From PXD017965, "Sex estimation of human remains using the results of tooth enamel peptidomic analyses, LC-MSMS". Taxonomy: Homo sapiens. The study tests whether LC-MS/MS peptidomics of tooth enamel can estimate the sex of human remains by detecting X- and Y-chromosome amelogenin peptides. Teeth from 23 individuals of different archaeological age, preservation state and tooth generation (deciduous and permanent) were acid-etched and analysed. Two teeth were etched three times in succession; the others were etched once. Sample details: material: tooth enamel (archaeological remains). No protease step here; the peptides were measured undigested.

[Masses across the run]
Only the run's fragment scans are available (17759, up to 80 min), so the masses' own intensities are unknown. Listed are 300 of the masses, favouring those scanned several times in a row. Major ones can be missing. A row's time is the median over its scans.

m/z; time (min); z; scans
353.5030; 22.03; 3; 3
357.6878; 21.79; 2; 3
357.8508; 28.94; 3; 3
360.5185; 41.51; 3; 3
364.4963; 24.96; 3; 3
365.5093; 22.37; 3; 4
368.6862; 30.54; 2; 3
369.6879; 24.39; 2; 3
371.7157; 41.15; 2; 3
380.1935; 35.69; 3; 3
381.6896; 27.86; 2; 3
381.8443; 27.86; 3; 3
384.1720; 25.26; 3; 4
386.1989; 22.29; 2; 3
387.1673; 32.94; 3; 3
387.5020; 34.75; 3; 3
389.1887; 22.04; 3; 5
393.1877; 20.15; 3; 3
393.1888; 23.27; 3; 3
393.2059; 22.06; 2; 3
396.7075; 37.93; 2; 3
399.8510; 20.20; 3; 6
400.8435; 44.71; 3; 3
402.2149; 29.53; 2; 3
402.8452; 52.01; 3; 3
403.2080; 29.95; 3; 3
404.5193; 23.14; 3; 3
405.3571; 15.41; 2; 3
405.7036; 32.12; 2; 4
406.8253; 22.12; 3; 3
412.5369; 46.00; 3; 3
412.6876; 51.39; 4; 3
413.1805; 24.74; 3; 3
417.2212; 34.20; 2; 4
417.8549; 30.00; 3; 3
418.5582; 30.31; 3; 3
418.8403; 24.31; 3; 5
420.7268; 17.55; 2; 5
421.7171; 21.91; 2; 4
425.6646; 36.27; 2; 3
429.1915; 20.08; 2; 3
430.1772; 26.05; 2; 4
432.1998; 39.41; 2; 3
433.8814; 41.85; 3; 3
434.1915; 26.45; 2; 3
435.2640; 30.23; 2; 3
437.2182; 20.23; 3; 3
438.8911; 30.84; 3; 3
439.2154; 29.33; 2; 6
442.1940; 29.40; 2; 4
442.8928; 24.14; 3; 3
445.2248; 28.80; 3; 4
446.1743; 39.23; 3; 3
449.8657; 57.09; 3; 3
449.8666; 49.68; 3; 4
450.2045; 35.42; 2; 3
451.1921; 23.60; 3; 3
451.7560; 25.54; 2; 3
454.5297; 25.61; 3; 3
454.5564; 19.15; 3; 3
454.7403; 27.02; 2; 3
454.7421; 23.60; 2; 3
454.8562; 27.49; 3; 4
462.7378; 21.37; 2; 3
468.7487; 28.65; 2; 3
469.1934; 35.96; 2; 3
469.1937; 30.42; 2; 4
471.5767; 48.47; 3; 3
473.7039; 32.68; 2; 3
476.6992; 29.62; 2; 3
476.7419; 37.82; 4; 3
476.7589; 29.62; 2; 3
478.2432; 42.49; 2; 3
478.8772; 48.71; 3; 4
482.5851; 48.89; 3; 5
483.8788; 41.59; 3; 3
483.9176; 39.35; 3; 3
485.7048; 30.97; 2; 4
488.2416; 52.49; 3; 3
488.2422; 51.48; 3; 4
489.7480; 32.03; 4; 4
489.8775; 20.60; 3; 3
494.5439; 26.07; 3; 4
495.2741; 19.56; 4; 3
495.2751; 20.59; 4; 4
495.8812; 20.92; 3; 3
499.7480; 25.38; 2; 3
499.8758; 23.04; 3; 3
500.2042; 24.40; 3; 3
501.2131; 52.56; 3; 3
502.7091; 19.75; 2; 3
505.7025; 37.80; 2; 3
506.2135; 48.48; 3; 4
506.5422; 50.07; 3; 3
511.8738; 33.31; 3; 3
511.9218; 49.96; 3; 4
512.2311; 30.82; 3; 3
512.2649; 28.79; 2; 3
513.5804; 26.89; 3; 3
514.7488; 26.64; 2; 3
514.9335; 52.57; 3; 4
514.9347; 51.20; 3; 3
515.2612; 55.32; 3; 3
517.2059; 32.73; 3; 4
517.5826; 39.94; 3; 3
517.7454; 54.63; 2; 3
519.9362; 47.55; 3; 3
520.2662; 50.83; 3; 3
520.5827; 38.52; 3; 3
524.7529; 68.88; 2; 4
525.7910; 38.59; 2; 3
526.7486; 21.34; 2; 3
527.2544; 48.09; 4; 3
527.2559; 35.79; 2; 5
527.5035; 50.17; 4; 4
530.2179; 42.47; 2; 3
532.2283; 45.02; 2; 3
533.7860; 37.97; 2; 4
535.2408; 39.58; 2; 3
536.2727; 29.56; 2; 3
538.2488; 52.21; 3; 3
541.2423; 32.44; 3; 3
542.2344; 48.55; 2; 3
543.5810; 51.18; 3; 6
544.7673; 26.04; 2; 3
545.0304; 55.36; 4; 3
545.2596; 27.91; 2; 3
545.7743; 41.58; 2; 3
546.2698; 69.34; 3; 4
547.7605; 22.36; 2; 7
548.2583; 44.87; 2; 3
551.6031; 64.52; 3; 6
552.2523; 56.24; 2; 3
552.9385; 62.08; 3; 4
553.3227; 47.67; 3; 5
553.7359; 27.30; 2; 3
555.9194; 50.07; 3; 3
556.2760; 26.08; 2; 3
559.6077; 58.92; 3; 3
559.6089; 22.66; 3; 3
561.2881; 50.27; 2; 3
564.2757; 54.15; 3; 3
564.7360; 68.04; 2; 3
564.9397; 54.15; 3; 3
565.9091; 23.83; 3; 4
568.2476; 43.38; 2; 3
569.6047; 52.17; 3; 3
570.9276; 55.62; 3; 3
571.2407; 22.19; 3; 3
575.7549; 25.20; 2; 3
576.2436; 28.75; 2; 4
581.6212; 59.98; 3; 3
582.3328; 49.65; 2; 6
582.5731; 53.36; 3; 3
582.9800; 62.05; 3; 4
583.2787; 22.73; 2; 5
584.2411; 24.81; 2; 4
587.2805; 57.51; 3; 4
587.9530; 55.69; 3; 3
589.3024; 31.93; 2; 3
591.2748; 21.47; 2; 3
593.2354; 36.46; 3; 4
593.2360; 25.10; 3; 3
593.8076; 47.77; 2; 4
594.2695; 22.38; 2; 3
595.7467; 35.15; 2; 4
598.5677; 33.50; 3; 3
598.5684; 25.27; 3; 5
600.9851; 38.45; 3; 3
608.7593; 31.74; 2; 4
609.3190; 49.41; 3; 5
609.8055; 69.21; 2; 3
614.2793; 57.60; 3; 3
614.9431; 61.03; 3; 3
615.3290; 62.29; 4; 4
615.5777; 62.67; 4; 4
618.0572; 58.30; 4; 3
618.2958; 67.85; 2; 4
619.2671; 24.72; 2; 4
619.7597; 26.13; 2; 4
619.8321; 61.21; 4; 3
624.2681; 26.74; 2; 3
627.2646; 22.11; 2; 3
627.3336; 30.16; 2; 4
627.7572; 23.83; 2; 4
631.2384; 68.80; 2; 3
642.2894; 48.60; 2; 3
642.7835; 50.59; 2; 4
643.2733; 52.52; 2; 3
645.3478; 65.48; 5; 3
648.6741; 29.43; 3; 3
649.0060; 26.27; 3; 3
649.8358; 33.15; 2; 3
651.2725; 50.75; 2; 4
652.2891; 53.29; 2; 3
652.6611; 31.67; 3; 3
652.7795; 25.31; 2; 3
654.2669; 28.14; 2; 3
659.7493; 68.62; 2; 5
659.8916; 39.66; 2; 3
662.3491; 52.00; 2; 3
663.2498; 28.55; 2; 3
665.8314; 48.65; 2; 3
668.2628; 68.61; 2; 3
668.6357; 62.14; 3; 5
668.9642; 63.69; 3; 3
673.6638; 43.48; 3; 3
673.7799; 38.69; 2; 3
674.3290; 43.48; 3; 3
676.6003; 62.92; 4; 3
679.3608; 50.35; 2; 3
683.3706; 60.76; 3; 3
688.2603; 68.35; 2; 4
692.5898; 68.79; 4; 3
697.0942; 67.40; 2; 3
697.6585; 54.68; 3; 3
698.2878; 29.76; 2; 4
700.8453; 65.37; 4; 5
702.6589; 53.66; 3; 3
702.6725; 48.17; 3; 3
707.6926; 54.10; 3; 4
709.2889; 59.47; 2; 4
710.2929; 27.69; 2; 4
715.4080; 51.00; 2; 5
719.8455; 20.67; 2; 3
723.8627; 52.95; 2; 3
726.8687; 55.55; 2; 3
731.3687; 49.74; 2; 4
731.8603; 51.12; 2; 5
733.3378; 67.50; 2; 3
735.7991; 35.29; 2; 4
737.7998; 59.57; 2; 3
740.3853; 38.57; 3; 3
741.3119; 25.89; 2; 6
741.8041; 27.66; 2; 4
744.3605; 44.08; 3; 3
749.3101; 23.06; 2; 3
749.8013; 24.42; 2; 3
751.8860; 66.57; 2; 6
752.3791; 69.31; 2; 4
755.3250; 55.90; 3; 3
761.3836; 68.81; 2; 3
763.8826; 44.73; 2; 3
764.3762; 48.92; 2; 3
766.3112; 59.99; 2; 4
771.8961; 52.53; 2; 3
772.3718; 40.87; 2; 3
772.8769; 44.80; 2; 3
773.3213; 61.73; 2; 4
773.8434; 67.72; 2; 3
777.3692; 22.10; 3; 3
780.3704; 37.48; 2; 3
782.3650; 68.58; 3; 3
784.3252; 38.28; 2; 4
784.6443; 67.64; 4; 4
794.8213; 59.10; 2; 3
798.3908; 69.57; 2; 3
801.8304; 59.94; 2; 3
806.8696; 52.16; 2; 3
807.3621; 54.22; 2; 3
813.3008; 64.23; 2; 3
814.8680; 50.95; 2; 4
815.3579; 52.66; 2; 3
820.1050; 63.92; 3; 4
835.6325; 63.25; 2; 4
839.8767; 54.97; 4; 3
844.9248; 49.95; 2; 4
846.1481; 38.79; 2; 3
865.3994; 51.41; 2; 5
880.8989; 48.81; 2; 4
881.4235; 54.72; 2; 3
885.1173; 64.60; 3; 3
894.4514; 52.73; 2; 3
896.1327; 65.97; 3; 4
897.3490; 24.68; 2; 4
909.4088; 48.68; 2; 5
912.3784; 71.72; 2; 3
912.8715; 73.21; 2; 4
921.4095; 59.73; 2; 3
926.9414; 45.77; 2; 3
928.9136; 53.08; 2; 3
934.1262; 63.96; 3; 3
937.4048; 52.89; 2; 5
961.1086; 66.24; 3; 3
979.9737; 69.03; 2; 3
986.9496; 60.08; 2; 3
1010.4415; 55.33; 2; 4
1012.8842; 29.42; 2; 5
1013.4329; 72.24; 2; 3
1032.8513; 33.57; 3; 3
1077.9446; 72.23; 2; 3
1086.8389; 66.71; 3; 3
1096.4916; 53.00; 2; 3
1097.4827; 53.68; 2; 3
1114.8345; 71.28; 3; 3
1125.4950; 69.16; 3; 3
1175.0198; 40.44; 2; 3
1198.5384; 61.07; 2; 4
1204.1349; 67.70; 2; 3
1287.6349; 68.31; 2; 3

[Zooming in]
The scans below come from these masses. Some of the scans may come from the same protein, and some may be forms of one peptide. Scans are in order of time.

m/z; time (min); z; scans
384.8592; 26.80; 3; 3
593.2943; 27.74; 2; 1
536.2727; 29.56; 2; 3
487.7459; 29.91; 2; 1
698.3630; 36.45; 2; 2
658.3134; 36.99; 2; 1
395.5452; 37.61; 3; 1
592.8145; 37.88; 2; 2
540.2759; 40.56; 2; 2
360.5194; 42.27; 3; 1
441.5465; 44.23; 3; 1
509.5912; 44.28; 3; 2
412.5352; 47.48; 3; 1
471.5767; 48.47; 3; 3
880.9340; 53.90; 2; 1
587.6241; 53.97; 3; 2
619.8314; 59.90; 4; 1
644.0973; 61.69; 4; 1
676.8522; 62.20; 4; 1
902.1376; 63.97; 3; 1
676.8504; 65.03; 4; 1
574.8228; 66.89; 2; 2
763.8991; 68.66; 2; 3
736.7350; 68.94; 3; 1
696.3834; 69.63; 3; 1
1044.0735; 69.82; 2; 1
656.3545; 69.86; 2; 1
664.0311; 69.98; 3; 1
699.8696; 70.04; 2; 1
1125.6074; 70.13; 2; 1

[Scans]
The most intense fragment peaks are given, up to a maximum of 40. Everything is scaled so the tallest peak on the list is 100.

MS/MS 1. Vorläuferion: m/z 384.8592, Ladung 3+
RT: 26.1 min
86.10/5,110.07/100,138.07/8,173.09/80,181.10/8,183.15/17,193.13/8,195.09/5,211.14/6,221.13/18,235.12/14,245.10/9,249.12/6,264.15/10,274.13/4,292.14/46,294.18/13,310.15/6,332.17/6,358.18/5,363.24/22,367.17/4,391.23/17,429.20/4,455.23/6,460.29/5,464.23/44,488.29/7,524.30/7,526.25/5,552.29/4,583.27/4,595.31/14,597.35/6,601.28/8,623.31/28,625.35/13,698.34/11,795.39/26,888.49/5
Identified fragments: 173.09 -> y2 +PG | 310.15 -> y3 +H | 367.17 -> y4 +G | 464.23 -> y5 +P | 601.28 -> y6 +H | 698.34 -> y7 +P | 795.39 -> y8 +P | 245.10 -> b2 +M[Oxidation]P | 358.18 -> b3 +L | 455.23 -> b4 +P | 292.14 -> y3-H2O | 181.10 -> b2-CH4SO | 294.18 -> b3-CH4SO | 391.23 -> b4-CH4SO | 488.29 -> b5-CH4SO | 625.35 -> b6-CH4SO | 183.15 -> int. PL-CO | 195.09 -> int. GH | 211.14 -> int. PL | 235.12 -> int. PH | 332.17 -> int. PPH | 429.20 -> int. HPGH | 526.25 -> int. PHPGH | 623.31 -> int. PPHPGH | 86.10 -> imm(L/I) | 110.07 -> imm(H)
Matches:
- M[Oxidation]PLPPHPGHPG: confident

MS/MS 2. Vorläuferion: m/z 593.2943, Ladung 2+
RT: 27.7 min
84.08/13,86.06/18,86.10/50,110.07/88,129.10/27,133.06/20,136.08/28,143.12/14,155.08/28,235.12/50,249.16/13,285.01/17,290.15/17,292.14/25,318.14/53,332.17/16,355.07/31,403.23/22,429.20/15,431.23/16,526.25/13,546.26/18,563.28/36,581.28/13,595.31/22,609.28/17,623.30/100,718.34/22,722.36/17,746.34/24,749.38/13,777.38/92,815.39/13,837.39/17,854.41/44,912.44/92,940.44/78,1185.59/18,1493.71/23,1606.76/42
Identified fragments: 133.06 -> y1 +N | 563.28 -> y5 | 854.41 -> y8 +PGH | 332.17 -> b3 +PPH | 623.30 -> b6 +PGH | 777.38 -> b8 +PG | 940.44 -> b9 +Y | 546.26 -> y5-NH3 | 837.39 -> y8-NH3 | 595.31 -> a6 | 749.38 -> a8 | 155.08 -> int. PG | 235.12 -> int. PH | 292.14 -> int. HPG | 318.14 -> int. PGY | 429.20 -> int. HPGH | 431.23 -> int. PGYI | 526.25 -> int. PHPGH | 609.28 -> int. PGHPGY | 86.10 -> imm(L/I) | 110.07 -> imm(H) | 136.08 -> imm(Y)
Matches:
- PPHPGHPGYIN: confident

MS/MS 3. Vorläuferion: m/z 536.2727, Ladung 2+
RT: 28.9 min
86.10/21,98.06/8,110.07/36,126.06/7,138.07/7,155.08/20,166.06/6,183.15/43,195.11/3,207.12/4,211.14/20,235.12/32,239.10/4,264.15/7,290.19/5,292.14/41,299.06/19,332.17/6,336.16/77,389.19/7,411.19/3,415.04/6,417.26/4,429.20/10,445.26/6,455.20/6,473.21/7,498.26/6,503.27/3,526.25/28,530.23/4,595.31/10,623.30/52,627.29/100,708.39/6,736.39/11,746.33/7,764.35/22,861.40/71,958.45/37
Identified fragments: 239.10 -> y2 +GY | 336.16 -> y3 +P | 473.21 -> y4 +H | 530.23 -> y5 +G | 627.29 -> y6 +P | 764.35 -> y7 +H | 861.40 -> y8 +P | 958.45 -> y9 +P | 211.14 -> b2 +LP | 445.26 -> b4 +PH | 736.39 -> b7 +PGH | 455.20 -> y4-H2O | 290.19 -> b3-H2O | 183.15 -> a2 | 417.26 -> a4 | 708.39 -> a7 | 155.08 -> int. PG | 195.11 -> int. PP | 207.12 -> int. PH-CO | 235.12 -> int. PH | 292.14 -> int. HPG | 332.17 -> int. PPH | 389.19 -> int. PHPG | 429.20 -> int. HPGH | 526.25 -> int. PHPGH | 623.30 -> int. PPHPGH | 86.10 -> imm(L/I) | 110.07 -> imm(H)
Matches:
- LPPHPGHPGY: confident

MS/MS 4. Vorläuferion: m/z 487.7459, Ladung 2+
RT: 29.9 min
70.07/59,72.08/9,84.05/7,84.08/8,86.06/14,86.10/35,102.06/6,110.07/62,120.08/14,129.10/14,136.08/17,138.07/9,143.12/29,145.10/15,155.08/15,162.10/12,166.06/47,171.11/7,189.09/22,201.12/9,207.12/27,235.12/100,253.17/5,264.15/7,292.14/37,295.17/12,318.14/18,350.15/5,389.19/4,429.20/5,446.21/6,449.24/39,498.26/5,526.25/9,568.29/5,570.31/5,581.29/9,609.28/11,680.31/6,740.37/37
Identified fragments: 295.17 -> y2 +YI | 449.24 -> y4 +PG | 740.37 -> y7 +PGH | 235.12 -> b2 +PH | 389.19 -> b4 +PG | 526.25 -> b5 +H | 207.12 -> a2 | 498.26 -> a5 | 155.08 -> int. PG | 292.14 -> int. HPG | 318.14 -> int. PGY | 429.20 -> int. HPGH | 446.21 -> int. PGHPG | 609.28 -> int. PGHPGY | 70.07 -> imm(P) | 86.10 -> imm(L/I) | 110.07 -> imm(H) | 136.08 -> imm(Y)
Matches:
- PHPGHPGYI: fairly confident

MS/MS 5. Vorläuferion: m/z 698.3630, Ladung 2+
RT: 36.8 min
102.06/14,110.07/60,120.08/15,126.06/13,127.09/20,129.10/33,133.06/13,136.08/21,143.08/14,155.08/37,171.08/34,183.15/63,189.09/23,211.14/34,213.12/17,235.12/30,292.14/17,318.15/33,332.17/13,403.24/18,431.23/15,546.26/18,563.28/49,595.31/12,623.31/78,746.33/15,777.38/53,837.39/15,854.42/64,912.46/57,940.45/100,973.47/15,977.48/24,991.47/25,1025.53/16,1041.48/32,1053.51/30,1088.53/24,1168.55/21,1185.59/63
Against scan 2, this peptide measures about 210.14 Da heavier. The peaks in common include that scan's y1, y5 and y8.
Identified fragments: 133.06 -> y1 +N | 563.28 -> y5 | 854.42 -> y8 +PGH | 991.47 -> y9 +H | 1088.53 -> y10 +P | 1185.59 -> y11 +P | 211.14 -> b2 +PL | 546.26 -> y5-NH3 | 837.39 -> y8-NH3 | 1168.55 -> y11-NH3 | 183.15 -> a2 | 292.14 -> int. HPG | 318.15 -> int. PGY | 332.17 -> int. PPH | 431.23 -> int. PGYI | 623.31 -> int. PPHPGH | 110.07 -> imm(H) | 136.08 -> imm(Y)
Matches:
- PLPPHPGHPGYIN: confident

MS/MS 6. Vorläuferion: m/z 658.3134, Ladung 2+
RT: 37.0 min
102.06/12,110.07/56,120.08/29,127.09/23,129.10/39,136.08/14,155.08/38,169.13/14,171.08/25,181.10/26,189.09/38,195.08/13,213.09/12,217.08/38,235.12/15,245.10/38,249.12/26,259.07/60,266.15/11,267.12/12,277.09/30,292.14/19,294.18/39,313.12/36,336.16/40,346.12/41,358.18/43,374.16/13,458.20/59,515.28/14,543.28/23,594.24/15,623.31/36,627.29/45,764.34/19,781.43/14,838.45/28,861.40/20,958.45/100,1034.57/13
Relative to scan 1, this peptide measures about 163.06 Da heavier. The peaks in common include that scan's b2 and b3. Shifted by that mass: that scan's y2 to 336.16 (y3 here), y5 to 627.29 (y6 here), y6 to 764.34 (y7 here), y7 to 861.40 (y8 here), y8 to 958.45 (y9 here).
Identified fragments: 336.16 -> y3 +PGY | 627.29 -> y6 +PGH | 764.34 -> y7 +H | 861.40 -> y8 +P | 958.45 -> y9 +P | 245.10 -> b2 +M[Oxidation]P | 358.18 -> b3 +L | 181.10 -> b2-CH4SO | 294.18 -> b3-CH4SO | 292.14 -> int. HPG | 623.31 -> int. PPHPGH | 110.07 -> imm(H) | 136.08 -> imm(Y)
Matches:
- M[Oxidation]PLPPHPGHPGY: confident

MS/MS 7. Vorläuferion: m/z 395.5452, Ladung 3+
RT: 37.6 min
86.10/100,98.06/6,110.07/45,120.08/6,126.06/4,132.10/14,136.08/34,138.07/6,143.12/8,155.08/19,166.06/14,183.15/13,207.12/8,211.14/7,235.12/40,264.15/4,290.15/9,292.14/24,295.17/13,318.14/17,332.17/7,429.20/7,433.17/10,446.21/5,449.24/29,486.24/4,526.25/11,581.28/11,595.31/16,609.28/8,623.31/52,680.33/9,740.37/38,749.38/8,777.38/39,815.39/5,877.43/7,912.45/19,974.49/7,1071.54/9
Compared with scan 3, the neutral mass is about 113.08 Da heavier. Shared peaks include scan 3's b2. Shifted by that mass: scan 3's y3 to 449.24 (y4 here), y6 to 740.37 (y7 here), y7 to 877.43 (y8 here), y8 to 974.49 (y9 here), y9 to 1071.54 (y10 here).
Identified fragments: 132.10 -> y1 +I | 295.17 -> y2 +Y | 449.24 -> y4 +PG | 740.37 -> y7 +PGH | 877.43 -> y8 +H | 974.49 -> y9 +P | 1071.54 -> y10 +P | 211.14 -> b2 +LP | 183.15 -> a2 | 155.08 -> int. PG | 207.12 -> int. PH-CO | 235.12 -> int. PH | 292.14 -> int. HPG | 318.14 -> int. PGY | 332.17 -> int. PPH | 429.20 -> int. HPGH | 446.21 -> int. PGHPG | 486.24 -> int. PPHPG | 526.25 -> int. PHPGH | 609.28 -> int. PGHPGY | 623.31 -> int. PPHPGH | 86.10 -> imm(L/I) | 110.07 -> imm(H) | 136.08 -> imm(Y)
Matches:
- LPPHPGHPGYI: confident

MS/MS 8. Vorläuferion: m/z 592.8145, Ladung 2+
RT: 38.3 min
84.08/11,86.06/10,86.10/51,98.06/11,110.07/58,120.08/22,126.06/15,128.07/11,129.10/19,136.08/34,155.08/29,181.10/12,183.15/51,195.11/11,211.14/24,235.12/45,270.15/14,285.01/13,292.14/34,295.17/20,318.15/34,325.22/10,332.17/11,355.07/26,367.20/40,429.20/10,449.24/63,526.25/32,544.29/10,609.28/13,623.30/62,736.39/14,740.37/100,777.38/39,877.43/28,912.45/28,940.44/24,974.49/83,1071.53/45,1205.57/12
The same neutral mass as scan 7, at another charge. Recurring here: that scan's b2, y2, y4, y7, y8, y9 and y10.
Identified fragments: 295.17 -> y2 +YI | 449.24 -> y4 +PG | 740.37 -> y7 +PGH | 877.43 -> y8 +H | 974.49 -> y9 +P | 1071.53 -> y10 +P | 211.14 -> b2 +LP | 736.39 -> b7 | 183.15 -> a2 | 155.08 -> int. PG | 195.11 -> int. PP | 235.12 -> int. PH | 292.14 -> int. HPG | 318.15 -> int. PGY | 332.17 -> int. PPH | 429.20 -> int. HPGH | 526.25 -> int. PHPGH | 609.28 -> int. PGHPGY | 623.30 -> int. PPHPGH | 86.10 -> imm(L/I) | 110.07 -> imm(H) | 136.08 -> imm(Y)
Matches:
- LPPHPGHPGYI: confident

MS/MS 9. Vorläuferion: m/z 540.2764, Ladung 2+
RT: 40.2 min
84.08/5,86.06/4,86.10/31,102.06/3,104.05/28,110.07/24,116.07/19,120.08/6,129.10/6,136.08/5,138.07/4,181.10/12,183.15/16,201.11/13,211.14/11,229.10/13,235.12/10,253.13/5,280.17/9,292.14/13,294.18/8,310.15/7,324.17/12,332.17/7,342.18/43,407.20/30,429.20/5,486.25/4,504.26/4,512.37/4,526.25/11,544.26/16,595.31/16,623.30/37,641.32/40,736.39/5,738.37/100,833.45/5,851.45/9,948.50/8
Identified fragments: 116.07 -> y1 +P | 253.13 -> y2 +H | 310.15 -> y3 +G | 407.20 -> y4 +P | 544.26 -> y5 +H | 641.32 -> y6 +P | 738.37 -> y7 +P | 851.45 -> y8 +L | 948.50 -> y9 +P | 229.10 -> b2 +MP | 342.18 -> b3 +L | 235.12 -> y2-H2O | 292.14 -> y3-H2O | 324.17 -> b3-H2O | 201.11 -> a2 | 183.15 -> int. PL-CO | 211.14 -> int. PL | 332.17 -> int. PPH | 429.20 -> int. HPGH | 486.25 -> int. PPHPG | 526.25 -> int. PHPGH | 623.30 -> int. PPHPGH | 86.10 -> imm(L/I) | 104.05 -> imm(M) | 110.07 -> imm(H)
Matches:
- MPLPPHPGHP: confident

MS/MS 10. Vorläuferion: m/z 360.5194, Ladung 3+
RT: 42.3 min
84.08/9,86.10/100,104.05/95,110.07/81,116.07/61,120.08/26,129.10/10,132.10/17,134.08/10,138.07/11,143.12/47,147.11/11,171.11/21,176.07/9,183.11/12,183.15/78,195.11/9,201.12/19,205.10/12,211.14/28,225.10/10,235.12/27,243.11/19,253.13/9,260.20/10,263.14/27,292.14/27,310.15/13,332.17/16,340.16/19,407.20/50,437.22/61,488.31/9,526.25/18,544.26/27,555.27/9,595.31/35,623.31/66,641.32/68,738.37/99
The same neutral mass as scan 9, at another charge, but 2 min later. Shared peaks include scan 9's y1, y2, y3, y4, y5, y6 and y7.
Identified fragments: 116.07 -> y1 +P | 253.13 -> y2 +H | 310.15 -> y3 +G | 407.20 -> y4 +P | 544.26 -> y5 +H | 641.32 -> y6 +P | 738.37 -> y7 +P | 235.12 -> y2-H2O | 292.14 -> y3-H2O | 183.15 -> int. PL-CO | 195.11 -> int. PP | 211.14 -> int. PL | 332.17 -> int. PPH | 526.25 -> int. PHPGH | 623.31 -> int. PPHPGH | 86.10 -> imm(L/I) | 104.05 -> imm(M) | 110.07 -> imm(H)
Matches:
- MPLPPHPGHP: confident

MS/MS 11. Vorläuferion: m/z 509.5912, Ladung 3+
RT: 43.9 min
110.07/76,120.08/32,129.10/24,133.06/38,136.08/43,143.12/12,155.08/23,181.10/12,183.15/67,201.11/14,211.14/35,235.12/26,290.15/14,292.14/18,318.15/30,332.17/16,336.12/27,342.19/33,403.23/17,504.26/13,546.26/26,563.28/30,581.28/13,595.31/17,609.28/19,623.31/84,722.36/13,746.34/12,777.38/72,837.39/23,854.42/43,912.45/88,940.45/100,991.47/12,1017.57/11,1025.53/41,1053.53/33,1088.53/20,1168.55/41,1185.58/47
Compared with scan 5, this peptide measures about 131.04 Da heavier. The peaks in common include that scan's y1, y5, y8, y9, y10 and y11. Shifted by that mass: scan 5's b2 to 342.19 (b3 here).
Identified fragments: 133.06 -> y1 +N | 563.28 -> y5 | 854.42 -> y8 +PGH | 991.47 -> y9 +H | 1088.53 -> y10 +P | 1185.58 -> y11 +P | 342.19 -> b3 +MPL | 546.26 -> y5-NH3 | 837.39 -> y8-NH3 | 1168.55 -> y11-NH3 | 201.11 -> a2 | 292.14 -> int. HPG | 318.15 -> int. PGY | 332.17 -> int. PPH | 609.28 -> int. PGHPGY | 623.31 -> int. PPHPGH | 110.07 -> imm(H) | 136.08 -> imm(Y)
Matches:
- MPLPPHPGHPGYIN: fairly confident

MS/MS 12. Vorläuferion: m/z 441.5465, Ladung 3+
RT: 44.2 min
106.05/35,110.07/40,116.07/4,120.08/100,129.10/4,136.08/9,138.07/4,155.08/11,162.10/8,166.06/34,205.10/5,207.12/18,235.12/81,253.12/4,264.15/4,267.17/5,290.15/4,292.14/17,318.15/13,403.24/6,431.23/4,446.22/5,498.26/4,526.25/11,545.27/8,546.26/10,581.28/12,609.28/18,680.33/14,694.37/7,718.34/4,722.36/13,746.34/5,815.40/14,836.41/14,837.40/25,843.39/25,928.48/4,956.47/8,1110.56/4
Identified fragments: 106.05 -> y1 +S | 253.12 -> y2 +F | 235.12 -> b2 +PH | 526.25 -> b5 +PGH | 680.33 -> b7 +PG | 843.39 -> b8 +Y | 956.47 -> b9 +I | 207.12 -> a2 | 498.26 -> a5 | 928.48 -> a9 | 155.08 -> int. PG | 292.14 -> int. HPG | 318.15 -> int. PGY | 431.23 -> int. PGYI | 446.22 -> int. PGHPG | 545.27 -> int. PGYIN | 609.28 -> int. PGHPGY | 110.07 -> imm(H) | 120.08 -> imm(F) | 136.08 -> imm(Y)
Matches:
- PHPGHPGYINFS: confident

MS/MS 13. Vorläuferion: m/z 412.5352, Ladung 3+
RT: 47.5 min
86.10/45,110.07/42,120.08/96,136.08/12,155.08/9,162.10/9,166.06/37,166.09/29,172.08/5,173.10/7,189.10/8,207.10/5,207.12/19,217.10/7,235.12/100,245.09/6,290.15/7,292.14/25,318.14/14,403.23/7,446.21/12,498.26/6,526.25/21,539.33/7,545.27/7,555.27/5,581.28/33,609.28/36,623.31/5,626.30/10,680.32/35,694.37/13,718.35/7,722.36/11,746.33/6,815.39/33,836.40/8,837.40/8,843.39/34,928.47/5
Relative to scan 12, this peptide measures about 87.03 Da lighter. Shared peaks include that scan's b2, b5, b7 and b8. Moved by the same mass: scan 12's y2 to 166.09 (y1 here).
Identified fragments: 166.09 -> y1 +F | 235.12 -> b2 +PH | 526.25 -> b5 +PGH | 680.32 -> b7 +PG | 843.39 -> b8 +Y | 207.12 -> a2 | 498.26 -> a5 | 815.39 -> a8 | 155.08 -> int. PG | 292.14 -> int. HPG | 318.14 -> int. PGY | 446.21 -> int. PGHPG | 545.27 -> int. PGYIN | 609.28 -> int. PGHPGY | 86.10 -> imm(L/I) | 110.07 -> imm(H) | 120.08 -> imm(F) | 136.08 -> imm(Y)
Matches:
- PHPGHPGYINF: confident

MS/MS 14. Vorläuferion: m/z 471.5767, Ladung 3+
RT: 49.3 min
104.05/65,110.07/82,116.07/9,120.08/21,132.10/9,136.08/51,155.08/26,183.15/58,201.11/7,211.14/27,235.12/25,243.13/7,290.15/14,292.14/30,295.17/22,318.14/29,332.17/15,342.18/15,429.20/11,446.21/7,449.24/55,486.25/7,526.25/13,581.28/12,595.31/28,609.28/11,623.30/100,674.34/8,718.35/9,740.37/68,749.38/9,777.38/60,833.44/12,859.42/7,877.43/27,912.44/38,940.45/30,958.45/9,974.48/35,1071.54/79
Against scan 11, this peptide measures about 114.04 Da lighter. Shared peaks include that scan's b3. Moved by the same mass: that scan's y5 to 449.24 (y4 here), y8 to 740.37 (y7 here), y9 to 877.43 (y8 here), y10 to 974.48 (y9 here), y11 to 1071.54 (y10 here).
Identified fragments: 132.10 -> y1 +I | 295.17 -> y2 +Y | 449.24 -> y4 +PG | 740.37 -> y7 +PGH | 877.43 -> y8 +H | 974.48 -> y9 +P | 1071.54 -> y10 +P | 342.18 -> b3 +MPL | 201.11 -> a2 | 155.08 -> int. PG | 183.15 -> int. PL-CO | 211.14 -> int. PL | 235.12 -> int. PH | 292.14 -> int. HPG | 318.14 -> int. PGY | 332.17 -> int. PPH | 429.20 -> int. HPGH | 446.21 -> int. PGHPG | 486.25 -> int. PPHPG | 526.25 -> int. PHPGH | 609.28 -> int. PGHPGY | 623.30 -> int. PPHPGH | 104.05 -> imm(M) | 110.07 -> imm(H) | 136.08 -> imm(Y)
Matches:
- MPLPPHPGHPGYI: confident

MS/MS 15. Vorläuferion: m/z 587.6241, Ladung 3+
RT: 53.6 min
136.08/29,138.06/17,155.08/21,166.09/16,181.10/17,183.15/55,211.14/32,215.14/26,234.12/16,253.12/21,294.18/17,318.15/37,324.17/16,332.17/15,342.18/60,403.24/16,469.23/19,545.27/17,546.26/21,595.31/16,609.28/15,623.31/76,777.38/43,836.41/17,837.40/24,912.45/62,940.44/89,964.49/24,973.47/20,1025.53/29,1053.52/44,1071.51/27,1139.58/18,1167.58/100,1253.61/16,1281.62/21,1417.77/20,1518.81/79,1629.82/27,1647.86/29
Relative to scan 12, this peptide measures about 438.23 Da heavier. Recurring here: that scan's y2. Moved by the same mass: that scan's b5 to 964.49 (b9 here), b8 to 1281.62 (b12 here).
Identified fragments: 253.12 -> y2 +FS | 1629.82 -> y15 | 342.18 -> b3 +MPL | 964.49 -> b9 | 1281.62 -> b12 +PGY | 324.17 -> b3-H2O | 136.08 -> imm(Y)
Matches:
- MPLPPHPGHPGYINFS: fairly confident

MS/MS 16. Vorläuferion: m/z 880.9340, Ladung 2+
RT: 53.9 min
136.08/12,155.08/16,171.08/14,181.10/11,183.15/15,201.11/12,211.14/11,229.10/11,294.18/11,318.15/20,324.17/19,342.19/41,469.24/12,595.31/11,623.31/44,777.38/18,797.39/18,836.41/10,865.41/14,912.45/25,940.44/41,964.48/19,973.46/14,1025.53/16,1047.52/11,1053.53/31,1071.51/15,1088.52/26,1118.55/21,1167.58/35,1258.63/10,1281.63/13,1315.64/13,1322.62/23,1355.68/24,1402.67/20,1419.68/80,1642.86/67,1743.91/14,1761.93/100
The same neutral mass as scan 15, at another charge and at about the same time. Recurring here: scan 15's b3, b9 and b12.
Identified fragments: 797.39 -> y7 | 1088.52 -> y10 +PGH | 1322.62 -> y12 +PH | 1419.68 -> y13 +P | 229.10 -> b2 +MP | 342.19 -> b3 +L | 964.48 -> b9 | 1118.55 -> b11 +PG | 1281.63 -> b12 +Y | 973.46 -> y9-H2O | 1071.51 -> y10-NH3 | 1402.67 -> y13-NH3 | 324.17 -> b3-H2O | 201.11 -> a2 | 318.15 -> int. PGY | 623.31 -> int. PPHPGH | 136.08 -> imm(Y)
Matches:
- MPLPPHPGHPGYINFS: fairly confident

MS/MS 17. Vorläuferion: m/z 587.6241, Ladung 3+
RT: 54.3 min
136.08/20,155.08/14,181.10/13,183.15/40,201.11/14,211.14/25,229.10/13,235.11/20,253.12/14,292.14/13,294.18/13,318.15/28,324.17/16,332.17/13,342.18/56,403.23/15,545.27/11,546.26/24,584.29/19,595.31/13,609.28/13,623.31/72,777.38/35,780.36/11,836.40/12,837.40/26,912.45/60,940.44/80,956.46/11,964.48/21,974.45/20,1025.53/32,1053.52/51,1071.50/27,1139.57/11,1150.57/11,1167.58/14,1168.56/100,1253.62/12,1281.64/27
The same precursor as scan 15. The peaks in common include that scan's b3, b9 and y2.
Identified fragments: 253.12 -> y2 +FS | 229.10 -> b2 +MP | 342.18 -> b3 +L | 964.48 -> b9 | 235.11 -> y2-H2O | 780.36 -> y7-NH3 | 324.17 -> b3-H2O | 201.11 -> a2 | 292.14 -> int. HPG | 318.15 -> int. PGY | 332.17 -> int. PPH | 545.27 -> int. PGYIN | 609.28 -> int. PGHPGY | 623.31 -> int. PPHPGH | 136.08 -> imm(Y)
Matches:
- MPLPPHPGHPGYINFS: fairly confident

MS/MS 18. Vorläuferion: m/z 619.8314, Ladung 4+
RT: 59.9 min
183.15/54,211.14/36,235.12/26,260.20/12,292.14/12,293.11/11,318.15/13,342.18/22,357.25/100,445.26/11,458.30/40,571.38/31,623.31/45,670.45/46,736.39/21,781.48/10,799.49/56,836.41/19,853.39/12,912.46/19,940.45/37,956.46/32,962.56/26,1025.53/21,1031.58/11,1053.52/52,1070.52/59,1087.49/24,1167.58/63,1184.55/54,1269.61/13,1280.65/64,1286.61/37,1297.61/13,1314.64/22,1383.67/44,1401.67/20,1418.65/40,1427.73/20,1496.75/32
Relative to scan 3, the neutral mass is about 1404.77 Da heavier. Shared peaks include scan 3's b2, b4 and b7.
Identified fragments: 260.20 -> y2 +LK | 357.25 -> y3 +P | 458.30 -> y4 +T | 571.38 -> y5 +L | 670.45 -> y6 +V | 799.49 -> y7 +E | 962.56 -> y8 +Y | 211.14 -> b2 +LP | 445.26 -> b4 +PH | 736.39 -> b7 +PGH | 1280.65 -> b12 | 1427.73 -> b13 +F | 781.48 -> y7-H2O | 1031.58 -> y9-H2O | 1496.75 -> b14-H2O | 183.15 -> a2 | 235.12 -> int. PH | 292.14 -> int. HPG | 293.11 -> int. YE | 318.15 -> int. PGY | 623.31 -> int. PPHPGH
Matches:
- LPPHPGHPGYINFSYEVLTPLK: confident

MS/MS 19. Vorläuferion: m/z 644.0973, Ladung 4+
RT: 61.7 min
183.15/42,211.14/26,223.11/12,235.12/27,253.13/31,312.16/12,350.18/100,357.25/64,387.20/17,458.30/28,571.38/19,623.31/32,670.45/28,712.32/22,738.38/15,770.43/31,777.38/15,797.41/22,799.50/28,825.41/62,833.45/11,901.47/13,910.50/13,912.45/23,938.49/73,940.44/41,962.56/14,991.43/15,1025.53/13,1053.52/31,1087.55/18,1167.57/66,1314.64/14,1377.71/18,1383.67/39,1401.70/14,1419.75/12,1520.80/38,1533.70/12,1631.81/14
Compared with scan 18, the neutral mass is about 97.06 Da heavier. Recurring here: scan 18's y3, y4, y5, y6, y7 and y8. Moved by the same mass: that scan's b7 to 833.45 (b8 here), b12 to 1377.71 (b13 here).
Identified fragments: 357.25 -> y3 +PLK | 458.30 -> y4 +T | 571.38 -> y5 +L | 670.45 -> y6 +V | 799.50 -> y7 +E | 962.56 -> y8 +Y | 211.14 -> b2 +PL | 833.45 -> b8 | 1377.71 -> b13 | 183.15 -> a2 | 623.31 -> int. PPHPGH
Matches:
- PLPPHPGHPGYINFSYEVLTPLK: fairly confident

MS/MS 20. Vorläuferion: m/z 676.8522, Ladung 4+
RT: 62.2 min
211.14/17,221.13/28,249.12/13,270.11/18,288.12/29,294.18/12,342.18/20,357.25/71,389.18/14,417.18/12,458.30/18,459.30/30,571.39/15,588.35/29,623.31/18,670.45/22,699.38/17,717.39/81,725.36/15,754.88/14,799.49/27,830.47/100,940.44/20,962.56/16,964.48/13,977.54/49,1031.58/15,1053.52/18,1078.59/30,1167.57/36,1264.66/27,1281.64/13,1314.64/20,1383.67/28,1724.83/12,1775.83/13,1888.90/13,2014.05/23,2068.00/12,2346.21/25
Compared with scan 19, this peptide measures about 131.02 Da heavier. The peaks in common include scan 19's y3, y4, y5, y6, y7 and y8. Moved by the same mass: that scan's b8 to 964.48 (b9 here).
Identified fragments: 357.25 -> y3 +PLK | 458.30 -> y4 +T | 571.39 -> y5 +L | 670.45 -> y6 +V | 799.49 -> y7 +E | 962.56 -> y8 +Y | 342.18 -> b3 +MPL | 964.48 -> b9 | 754.88 -> b14(2+) | 1031.58 -> y9-H2O | 2014.05 -> y18-H2O | 2346.21 -> y21-NH3 | 1724.83 -> b16-H2O | 1888.90 -> b17-NH3 | 623.31 -> int. PPHPGH
Matches:
- MPLPPHPGHPGYINFSYEVLTPLK: fairly confident

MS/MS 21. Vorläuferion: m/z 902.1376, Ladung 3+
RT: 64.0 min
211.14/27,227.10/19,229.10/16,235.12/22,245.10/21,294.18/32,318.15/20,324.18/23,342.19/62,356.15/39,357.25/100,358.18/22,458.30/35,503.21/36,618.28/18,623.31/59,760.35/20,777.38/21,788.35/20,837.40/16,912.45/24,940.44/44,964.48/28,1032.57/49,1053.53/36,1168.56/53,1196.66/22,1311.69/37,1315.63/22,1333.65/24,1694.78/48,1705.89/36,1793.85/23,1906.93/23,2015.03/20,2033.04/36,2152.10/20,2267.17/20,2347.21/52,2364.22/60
Same neutral mass as scan 20, in a different charge state, but 2 min later. The peaks in common include scan 20's b3, b9, y3 and y4.
Identified fragments: 357.25 -> y3 +PLK | 458.30 -> y4 +T | 1196.66 -> y10 | 229.10 -> b2 +MP | 342.19 -> b3 +L | 964.48 -> b9 | 1032.57 -> y9-NH3 | 2015.03 -> y18-NH3 | 2152.10 -> y19-NH3 | 324.18 -> b3-H2O | 318.15 -> int. PGY | 623.31 -> int. PPHPGH
Matches:
- MPLPPHPGHPGYINFSYEVLTPLK: fairly confident

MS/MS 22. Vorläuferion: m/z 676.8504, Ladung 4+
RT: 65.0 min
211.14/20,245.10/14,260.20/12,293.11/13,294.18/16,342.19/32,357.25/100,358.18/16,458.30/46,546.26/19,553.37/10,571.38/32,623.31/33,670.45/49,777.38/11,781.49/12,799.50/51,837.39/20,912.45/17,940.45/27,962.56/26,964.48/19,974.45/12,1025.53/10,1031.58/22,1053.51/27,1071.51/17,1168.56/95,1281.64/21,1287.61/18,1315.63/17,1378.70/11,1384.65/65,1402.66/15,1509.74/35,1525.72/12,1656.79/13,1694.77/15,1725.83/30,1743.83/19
Same precursor as scan 20, but 3 min later. Recurring here: scan 20's b3, b9, y3, y4, y5, y6, y7 and y8.
Identified fragments: 260.20 -> y2 +LK | 357.25 -> y3 +P | 458.30 -> y4 +T | 571.38 -> y5 +L | 670.45 -> y6 +V | 799.50 -> y7 +E | 962.56 -> y8 +Y | 342.19 -> b3 +MPL | 964.48 -> b9 | 553.37 -> y5-H2O | 781.49 -> y7-H2O | 1031.58 -> y9-H2O | 1725.83 -> b16-NH3 | 211.14 -> int. PL | 293.11 -> int. YE | 623.31 -> int. PPHPGH
Matches:
- MPLPPHPGHPGYINFSYEVLTPLK: fairly confident

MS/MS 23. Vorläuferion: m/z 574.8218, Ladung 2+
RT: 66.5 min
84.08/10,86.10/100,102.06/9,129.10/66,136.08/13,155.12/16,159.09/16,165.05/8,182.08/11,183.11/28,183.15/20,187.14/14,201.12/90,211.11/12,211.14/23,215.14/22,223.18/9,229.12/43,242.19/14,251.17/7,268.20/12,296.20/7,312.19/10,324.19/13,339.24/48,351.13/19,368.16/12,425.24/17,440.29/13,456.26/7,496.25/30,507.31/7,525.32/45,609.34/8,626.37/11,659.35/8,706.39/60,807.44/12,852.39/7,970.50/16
Identified fragments: 182.08 -> y1 +Y | 368.16 -> y2 +W | 496.25 -> y3 +K | 609.34 -> y4 +L | 706.39 -> y5 +P | 807.44 -> y6 +T | 229.12 -> b2 +EV | 211.11 -> b2-H2O | 324.19 -> b3-H2O | 425.24 -> b4-H2O | 102.06 -> a1 | 201.12 -> a2 | 183.15 -> int. PL-CO | 187.14 -> int. LT-CO | 211.14 -> int. PL | 215.14 -> int. LT | 242.19 -> int. LK | 312.19 -> int. LTP | 339.24 -> int. PLK | 440.29 -> int. TPLK | 525.32 -> int. PLKW | 84.08 -> imm(K-NH3) | 86.10 -> imm(L/I) | 136.08 -> imm(Y) | 159.09 -> imm(W)
Matches:
- EVLTPLKWY: confident

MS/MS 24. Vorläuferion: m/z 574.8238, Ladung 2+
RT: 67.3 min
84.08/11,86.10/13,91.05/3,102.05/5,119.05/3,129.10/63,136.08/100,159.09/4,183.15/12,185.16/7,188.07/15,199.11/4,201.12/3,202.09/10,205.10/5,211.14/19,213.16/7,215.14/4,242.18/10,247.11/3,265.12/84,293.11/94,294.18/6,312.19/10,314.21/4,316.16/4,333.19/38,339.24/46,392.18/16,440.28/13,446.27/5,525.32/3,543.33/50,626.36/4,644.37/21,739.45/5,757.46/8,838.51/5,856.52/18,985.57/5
Identified fragments: 205.10 -> y1 +W | 333.19 -> y2 +K | 446.27 -> y3 +L | 543.33 -> y4 +P | 644.37 -> y5 +T | 757.46 -> y6 +L | 856.52 -> y7 +V | 985.57 -> y8 +E | 293.11 -> b2 +YE | 392.18 -> b3 +V | 316.16 -> y2-NH3 | 525.32 -> y4-H2O | 626.36 -> y5-H2O | 739.45 -> y6-H2O | 838.51 -> y7-H2O | 265.12 -> a2 | 183.15 -> int. PL-CO | 185.16 -> int. VL-CO | 199.11 -> int. TP | 211.14 -> int. PL | 213.16 -> int. VL | 215.14 -> int. LT | 242.18 -> int. LK | 294.18 -> int. LTP-H2O | 312.19 -> int. LTP | 314.21 -> int. VLT | 339.24 -> int. PLK | 440.28 -> int. TPLK | 84.08 -> imm(K-NH3) | 86.10 -> imm(L/I) | 102.05 -> imm(E) | 136.08 -> imm(Y) | 159.09 -> imm(W)
Matches:
- YEVLTPLKW: confident

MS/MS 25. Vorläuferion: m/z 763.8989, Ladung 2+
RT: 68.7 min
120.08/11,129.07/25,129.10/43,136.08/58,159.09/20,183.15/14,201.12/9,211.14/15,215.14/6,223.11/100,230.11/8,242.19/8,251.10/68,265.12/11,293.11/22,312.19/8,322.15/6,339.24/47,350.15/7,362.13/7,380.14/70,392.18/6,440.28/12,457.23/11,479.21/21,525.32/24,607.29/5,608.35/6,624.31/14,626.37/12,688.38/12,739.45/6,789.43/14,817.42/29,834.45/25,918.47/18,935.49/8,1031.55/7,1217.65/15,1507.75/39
Identified fragments: 624.31 -> y4 | 834.45 -> y6 +PL | 935.49 -> y7 +T | 251.10 -> b2 +SY | 380.14 -> b3 +E | 479.21 -> b4 +V | 1217.65 -> b10 | 129.07 -> y1-H2O | 293.11 -> y2-NH3 | 607.29 -> y4-NH3 | 817.42 -> y6-NH3 | 918.47 -> y7-NH3 | 1031.55 -> y8-NH3 | 362.13 -> b3-H2O | 223.11 -> a2 | 183.15 -> int. PL-CO | 211.14 -> int. PL | 215.14 -> int. LT | 242.19 -> int. LK | 312.19 -> int. LTP | 322.15 -> int. WY-CO | 339.24 -> int. PLK | 350.15 -> int. WY | 392.18 -> int. YEV | 440.28 -> int. TPLK | 525.32 -> int. PLKW | 688.38 -> int. PLKWY | 136.08 -> imm(Y) | 159.09 -> imm(W)
Matches:
- SYEVLTPLKWYQ: confident

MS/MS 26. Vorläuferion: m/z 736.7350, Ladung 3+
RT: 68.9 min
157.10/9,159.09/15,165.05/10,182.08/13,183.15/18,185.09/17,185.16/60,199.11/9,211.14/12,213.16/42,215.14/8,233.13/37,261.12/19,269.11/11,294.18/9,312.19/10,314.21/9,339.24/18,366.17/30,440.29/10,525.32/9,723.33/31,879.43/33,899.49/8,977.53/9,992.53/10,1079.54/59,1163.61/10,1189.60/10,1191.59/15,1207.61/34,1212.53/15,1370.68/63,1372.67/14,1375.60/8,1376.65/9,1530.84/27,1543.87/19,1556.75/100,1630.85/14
Identified fragments: 182.08 -> y1 +Y | 269.11 -> y2 +S | 366.17 -> y3 +P | 723.33 -> y6 +PPY | 879.43 -> y7 +R | 992.53 -> y8 +I | 1079.54 -> y9 +S | 1207.61 -> y10 +Q | 1370.68 -> y11 +Y | 1556.75 -> y12 +W | 213.16 -> b2 +VL | 314.21 -> b3 +T | 1189.60 -> y10-H2O | 185.16 -> a2 | 157.10 -> int. PS-CO | 183.15 -> int. PL-CO | 185.09 -> int. PS | 199.11 -> int. TP | 211.14 -> int. PL | 215.14 -> int. LT | 233.13 -> int. PY-CO | 261.12 -> int. PY | 294.18 -> int. LTP-H2O | 312.19 -> int. LTP | 339.24 -> int. PLK | 440.29 -> int. TPLK | 525.32 -> int. PLKW | 159.09 -> imm(W)
Matches:
- VLTPLKWYQSIRPPYPSY: confident

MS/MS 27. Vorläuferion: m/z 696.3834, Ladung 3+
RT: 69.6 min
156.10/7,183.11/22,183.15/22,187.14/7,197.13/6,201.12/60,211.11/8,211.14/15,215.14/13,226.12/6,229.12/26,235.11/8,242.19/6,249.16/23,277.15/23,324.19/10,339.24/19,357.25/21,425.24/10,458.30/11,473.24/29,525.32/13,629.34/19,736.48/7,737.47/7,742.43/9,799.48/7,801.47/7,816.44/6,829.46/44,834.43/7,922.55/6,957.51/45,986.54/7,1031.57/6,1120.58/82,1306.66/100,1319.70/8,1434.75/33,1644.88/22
Compared with scan 23, the neutral mass is about 938.50 Da heavier. The peaks in common include that scan's b2. Shifted by that mass: scan 23's y1 to 1120.58 (y9 here), y2 to 1306.66 (y10 here), y3 to 1434.75 (y11 here), y5 to 1644.88 (y13 here).
Identified fragments: 473.24 -> y4 | 629.34 -> y5 +R | 742.43 -> y6 +I | 829.46 -> y7 +S | 957.51 -> y8 +Q | 1120.58 -> y9 +Y | 1306.66 -> y10 +W | 1434.75 -> y11 +K | 1644.88 -> y13 +PL | 229.12 -> b2 +EV | 986.54 -> b16(2+) | 211.11 -> b2-H2O | 324.19 -> b3-H2O | 425.24 -> b4-H2O | 201.12 -> a2 | 183.15 -> int. PL-CO | 187.14 -> int. LT-CO | 197.13 -> int. LT-H2O | 211.14 -> int. PL | 215.14 -> int. LT | 242.19 -> int. LK | 339.24 -> int. PLK | 525.32 -> int. PLKW | 816.44 -> int. PLKWYQ
Matches:
- EVLTPLKWYQSIRPPYP: confident

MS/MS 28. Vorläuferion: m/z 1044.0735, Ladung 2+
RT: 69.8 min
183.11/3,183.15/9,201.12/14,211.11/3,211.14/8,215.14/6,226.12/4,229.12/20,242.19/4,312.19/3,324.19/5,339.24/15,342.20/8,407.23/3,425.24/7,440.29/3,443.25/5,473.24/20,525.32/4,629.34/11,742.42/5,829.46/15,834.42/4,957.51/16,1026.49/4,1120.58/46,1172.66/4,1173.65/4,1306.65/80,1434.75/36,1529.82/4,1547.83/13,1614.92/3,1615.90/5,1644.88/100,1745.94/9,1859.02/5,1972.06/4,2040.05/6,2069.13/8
The same neutral mass as scan 27, at another charge and at about the same time. Recurring here: scan 27's y5, y6, y7, y8, y9, y10, y11 and y13.
Identified fragments: 473.24 -> y4 | 629.34 -> y5 +R | 742.42 -> y6 +I | 829.46 -> y7 +S | 957.51 -> y8 +Q | 1120.58 -> y9 +Y | 1306.65 -> y10 +W | 1434.75 -> y11 +K | 1547.83 -> y12 +L | 1644.88 -> y13 +P | 1745.94 -> y14 +T | 1859.02 -> y15 +L | 229.12 -> b2 +EV | 342.20 -> b3 +L | 443.25 -> b4 +T | 1972.06 -> b16 | 1529.82 -> y12-H2O | 211.11 -> b2-H2O | 324.19 -> b3-H2O | 425.24 -> b4-H2O | 201.12 -> a2 | 183.15 -> int. PL-CO | 211.14 -> int. PL | 215.14 -> int. LT | 242.19 -> int. LK | 312.19 -> int. LTP | 339.24 -> int. PLK | 440.29 -> int. TPLK | 525.32 -> int. PLKW
Matches:
- EVLTPLKWYQSIRPPYP: confident

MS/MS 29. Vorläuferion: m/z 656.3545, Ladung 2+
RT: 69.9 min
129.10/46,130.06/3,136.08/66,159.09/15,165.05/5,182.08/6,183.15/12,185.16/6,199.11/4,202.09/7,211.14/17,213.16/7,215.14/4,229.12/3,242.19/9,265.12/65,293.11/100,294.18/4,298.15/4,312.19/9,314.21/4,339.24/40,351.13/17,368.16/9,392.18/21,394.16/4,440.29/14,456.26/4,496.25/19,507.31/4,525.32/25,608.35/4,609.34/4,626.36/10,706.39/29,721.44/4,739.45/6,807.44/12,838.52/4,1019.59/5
Against scan 24, the neutral mass is about 163.06 Da heavier. Shared peaks include that scan's b2 and b3. Shifted by that mass: scan 24's y1 to 368.16 (y2 here), y2 to 496.25 (y3 here), y3 to 609.34 (y4 here), y4 to 706.39 (y5 here), y5 to 807.44 (y6 here).
Identified fragments: 182.08 -> y1 +Y | 368.16 -> y2 +W | 496.25 -> y3 +K | 609.34 -> y4 +L | 706.39 -> y5 +P | 807.44 -> y6 +T | 1019.59 -> y8 +VL | 293.11 -> b2 +YE | 392.18 -> b3 +V | 265.12 -> a2 | 183.15 -> int. PL-CO | 185.16 -> int. VL-CO | 199.11 -> int. TP | 211.14 -> int. PL | 213.16 -> int. VL | 215.14 -> int. LT | 229.12 -> int. EV | 242.19 -> int. LK | 294.18 -> int. LTP-H2O | 312.19 -> int. LTP | 314.21 -> int. VLT | 339.24 -> int. PLK | 440.29 -> int. TPLK | 525.32 -> int. PLKW | 136.08 -> imm(Y) | 159.09 -> imm(W)
Matches:
- YEVLTPLKWY: confident

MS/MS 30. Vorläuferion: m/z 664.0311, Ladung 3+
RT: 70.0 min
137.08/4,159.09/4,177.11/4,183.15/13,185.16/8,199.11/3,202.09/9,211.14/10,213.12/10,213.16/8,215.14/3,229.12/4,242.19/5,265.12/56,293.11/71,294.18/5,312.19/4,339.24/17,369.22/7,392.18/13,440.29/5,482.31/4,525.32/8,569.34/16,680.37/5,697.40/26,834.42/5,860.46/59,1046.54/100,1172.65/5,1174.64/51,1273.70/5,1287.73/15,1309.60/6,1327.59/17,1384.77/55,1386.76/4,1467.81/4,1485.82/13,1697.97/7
Compared with scan 29, this peptide measures about 678.38 Da heavier. The peaks in common include scan 29's b2 and b3. Shifted by that mass: scan 29's y1 to 860.46 (y7 here), y2 to 1046.54 (y8 here), y3 to 1174.64 (y9 here), y4 to 1287.73 (y10 here), y5 to 1384.77 (y11 here).
Identified fragments: 213.12 -> y2 +PP | 369.22 -> y3 +R | 482.31 -> y4 +I | 569.34 -> y5 +S | 697.40 -> y6 +Q | 860.46 -> y7 +Y | 1046.54 -> y8 +W | 1174.64 -> y9 +K | 1287.73 -> y10 +L | 1384.77 -> y11 +P | 1485.82 -> y12 +T | 1697.97 -> y14 +VL | 293.11 -> b2 +YE | 392.18 -> b3 +V | 680.37 -> y6-NH3 | 1467.81 -> y12-H2O | 265.12 -> a2 | 183.15 -> int. PL-CO | 185.16 -> int. VL-CO | 199.11 -> int. TP | 211.14 -> int. PL | 213.16 -> int. VL | 215.14 -> int. LT | 229.12 -> int. EV | 242.19 -> int. LK | 294.18 -> int. LTP-H2O | 312.19 -> int. LTP | 339.24 -> int. PLK | 440.29 -> int. TPLK | 525.32 -> int. PLKW | 159.09 -> imm(W)
Matches:
- YEVLTPLKWYQSIRPP: confident

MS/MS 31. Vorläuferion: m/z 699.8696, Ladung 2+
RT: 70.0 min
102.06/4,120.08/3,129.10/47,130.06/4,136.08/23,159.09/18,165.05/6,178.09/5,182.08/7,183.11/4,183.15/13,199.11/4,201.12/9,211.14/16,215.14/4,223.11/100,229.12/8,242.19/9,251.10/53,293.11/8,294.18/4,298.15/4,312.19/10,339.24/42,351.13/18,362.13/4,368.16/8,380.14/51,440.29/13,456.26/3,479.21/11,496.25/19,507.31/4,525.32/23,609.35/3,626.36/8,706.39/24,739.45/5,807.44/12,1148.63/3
Relative to scan 29, this peptide measures about 87.03 Da heavier. Recurring here: that scan's y1, y2, y3, y5 and y6. Shifted by that mass: scan 29's b2 to 380.14 (b3 here), b3 to 479.21 (b4 here).
Identified fragments: 182.08 -> y1 +Y | 368.16 -> y2 +W | 496.25 -> y3 +K | 706.39 -> y5 +PL | 807.44 -> y6 +T | 1148.63 -> y9 +EVL | 251.10 -> b2 +SY | 380.14 -> b3 +E | 479.21 -> b4 +V | 362.13 -> b3-H2O | 223.11 -> a2 | 183.15 -> int. PL-CO | 199.11 -> int. TP | 201.12 -> int. EV-CO | 211.14 -> int. PL | 215.14 -> int. LT | 229.12 -> int. EV | 242.19 -> int. LK | 293.11 -> int. YE | 294.18 -> int. LTP-H2O | 312.19 -> int. LTP | 339.24 -> int. PLK | 440.29 -> int. TPLK | 525.32 -> int. PLKW | 102.06 -> imm(E) | 136.08 -> imm(Y) | 159.09 -> imm(W)
Matches:
- SYEVLTPLKWY: confident

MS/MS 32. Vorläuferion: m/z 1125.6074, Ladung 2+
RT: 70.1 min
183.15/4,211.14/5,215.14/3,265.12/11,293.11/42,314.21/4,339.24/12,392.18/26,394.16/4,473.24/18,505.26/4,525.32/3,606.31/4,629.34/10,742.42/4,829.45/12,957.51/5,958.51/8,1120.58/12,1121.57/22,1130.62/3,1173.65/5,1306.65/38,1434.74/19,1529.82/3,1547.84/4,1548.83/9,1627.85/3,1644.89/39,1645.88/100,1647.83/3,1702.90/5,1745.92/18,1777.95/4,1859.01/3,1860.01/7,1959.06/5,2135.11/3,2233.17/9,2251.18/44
Against scan 28, this peptide measures about 163.07 Da heavier. Shared peaks include scan 28's y8, y9, y10, y11, y12, y13, y14 and y15. Shifted by that mass: that scan's b2 to 392.18 (b3 here), b3 to 505.26 (b4 here), b4 to 606.31 (b5 here), b16 to 2135.11 (b17 here).
Identified fragments: 473.24 -> y4 | 629.34 -> y5 +R | 742.42 -> y6 +I | 829.45 -> y7 +S | 957.51 -> y8 +Q | 1120.58 -> y9 +Y | 1306.65 -> y10 +W | 1434.74 -> y11 +K | 1547.84 -> y12 +L | 1644.89 -> y13 +P | 1745.92 -> y14 +T | 1859.01 -> y15 +L | 293.11 -> b2 +YE | 392.18 -> b3 +V | 505.26 -> b4 +L | 606.31 -> b5 +T | 1130.62 -> b9 | 1777.95 -> b14 | 2135.11 -> b17 +PPY | 1529.82 -> y12-H2O | 1627.85 -> y13-NH3 | 265.12 -> a2 | 183.15 -> int. PL-CO | 211.14 -> int. PL | 215.14 -> int. LT | 314.21 -> int. VLT | 339.24 -> int. PLK | 525.32 -> int. PLKW
Matches:
- YEVLTPLKWYQSIRPPYP: confident

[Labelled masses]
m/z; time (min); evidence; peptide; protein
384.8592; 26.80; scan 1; M[Oxidation]PLPPHPGHPG; AMELX (or a close relative)
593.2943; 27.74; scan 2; PPHPGHPGYIN; AMELX (or a close relative)
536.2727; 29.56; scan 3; LPPHPGHPGY; AMELX (or a close relative)
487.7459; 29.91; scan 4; PHPGHPGYI; AMELX (or a close relative)
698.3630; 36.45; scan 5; PLPPHPGHPGYIN; AMELX (or a close relative)
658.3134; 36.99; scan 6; M[Oxidation]PLPPHPGHPGY; AMELX (or a close relative)
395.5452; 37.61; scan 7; LPPHPGHPGYI; AMELX (or a close relative)
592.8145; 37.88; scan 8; LPPHPGHPGYI; AMELX (or a close relative)
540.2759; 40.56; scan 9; MPLPPHPGHP; AMELX (or a close relative)
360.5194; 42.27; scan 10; MPLPPHPGHP; AMELX (or a close relative)
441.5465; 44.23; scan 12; PHPGHPGYINFS; AMELX (or a close relative)
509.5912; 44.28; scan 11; MPLPPHPGHPGYIN; AMELX (or a close relative)
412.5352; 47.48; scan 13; PHPGHPGYINF; AMELX (or a close relative)
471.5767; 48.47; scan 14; MPLPPHPGHPGYI; AMELX (or a close relative)
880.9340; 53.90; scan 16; MPLPPHPGHPGYINFS; AMELX (or a close relative)
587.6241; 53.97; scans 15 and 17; MPLPPHPGHPGYINFS; AMELX (or a close relative)
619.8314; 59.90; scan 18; LPPHPGHPGYINFSYEVLTPLK; AMELX
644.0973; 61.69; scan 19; PLPPHPGHPGYINFSYEVLTPLK; AMELX
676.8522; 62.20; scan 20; MPLPPHPGHPGYINFSYEVLTPLK; AMELX
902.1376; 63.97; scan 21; MPLPPHPGHPGYINFSYEVLTPLK; AMELX
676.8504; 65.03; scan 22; MPLPPHPGHPGYINFSYEVLTPLK; AMELX
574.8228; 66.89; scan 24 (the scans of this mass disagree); YEVLTPLKW; AMELX
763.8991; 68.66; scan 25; SYEVLTPLKWYQ; AMELX
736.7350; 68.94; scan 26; VLTPLKWYQSIRPPYPSY; AMELX
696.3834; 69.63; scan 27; EVLTPLKWYQSIRPPYP; AMELX
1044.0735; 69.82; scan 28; EVLTPLKWYQSIRPPYP; AMELX
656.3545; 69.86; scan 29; YEVLTPLKWY; AMELX
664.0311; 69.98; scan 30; YEVLTPLKWYQSIRPP; AMELX
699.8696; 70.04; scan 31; SYEVLTPLKWY; AMELX
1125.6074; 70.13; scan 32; YEVLTPLKWYQSIRPPYP; AMELX

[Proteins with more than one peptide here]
- Scans 1, 2, 3, 4, 5, 6, 7, 8, 9, 10, 11, 12, 13, 14, 15, 16, 17, 18, 19, 20, 21, 22, 23, 24, 25, 26, 27, 28, 29, 30, 31 and 32: 25 peptides of Amelogenin, X isoform (AMELX, Q99217). These scans cover residues 17-52 of its 191 residues. 13 of the peptides could also come from a close relative.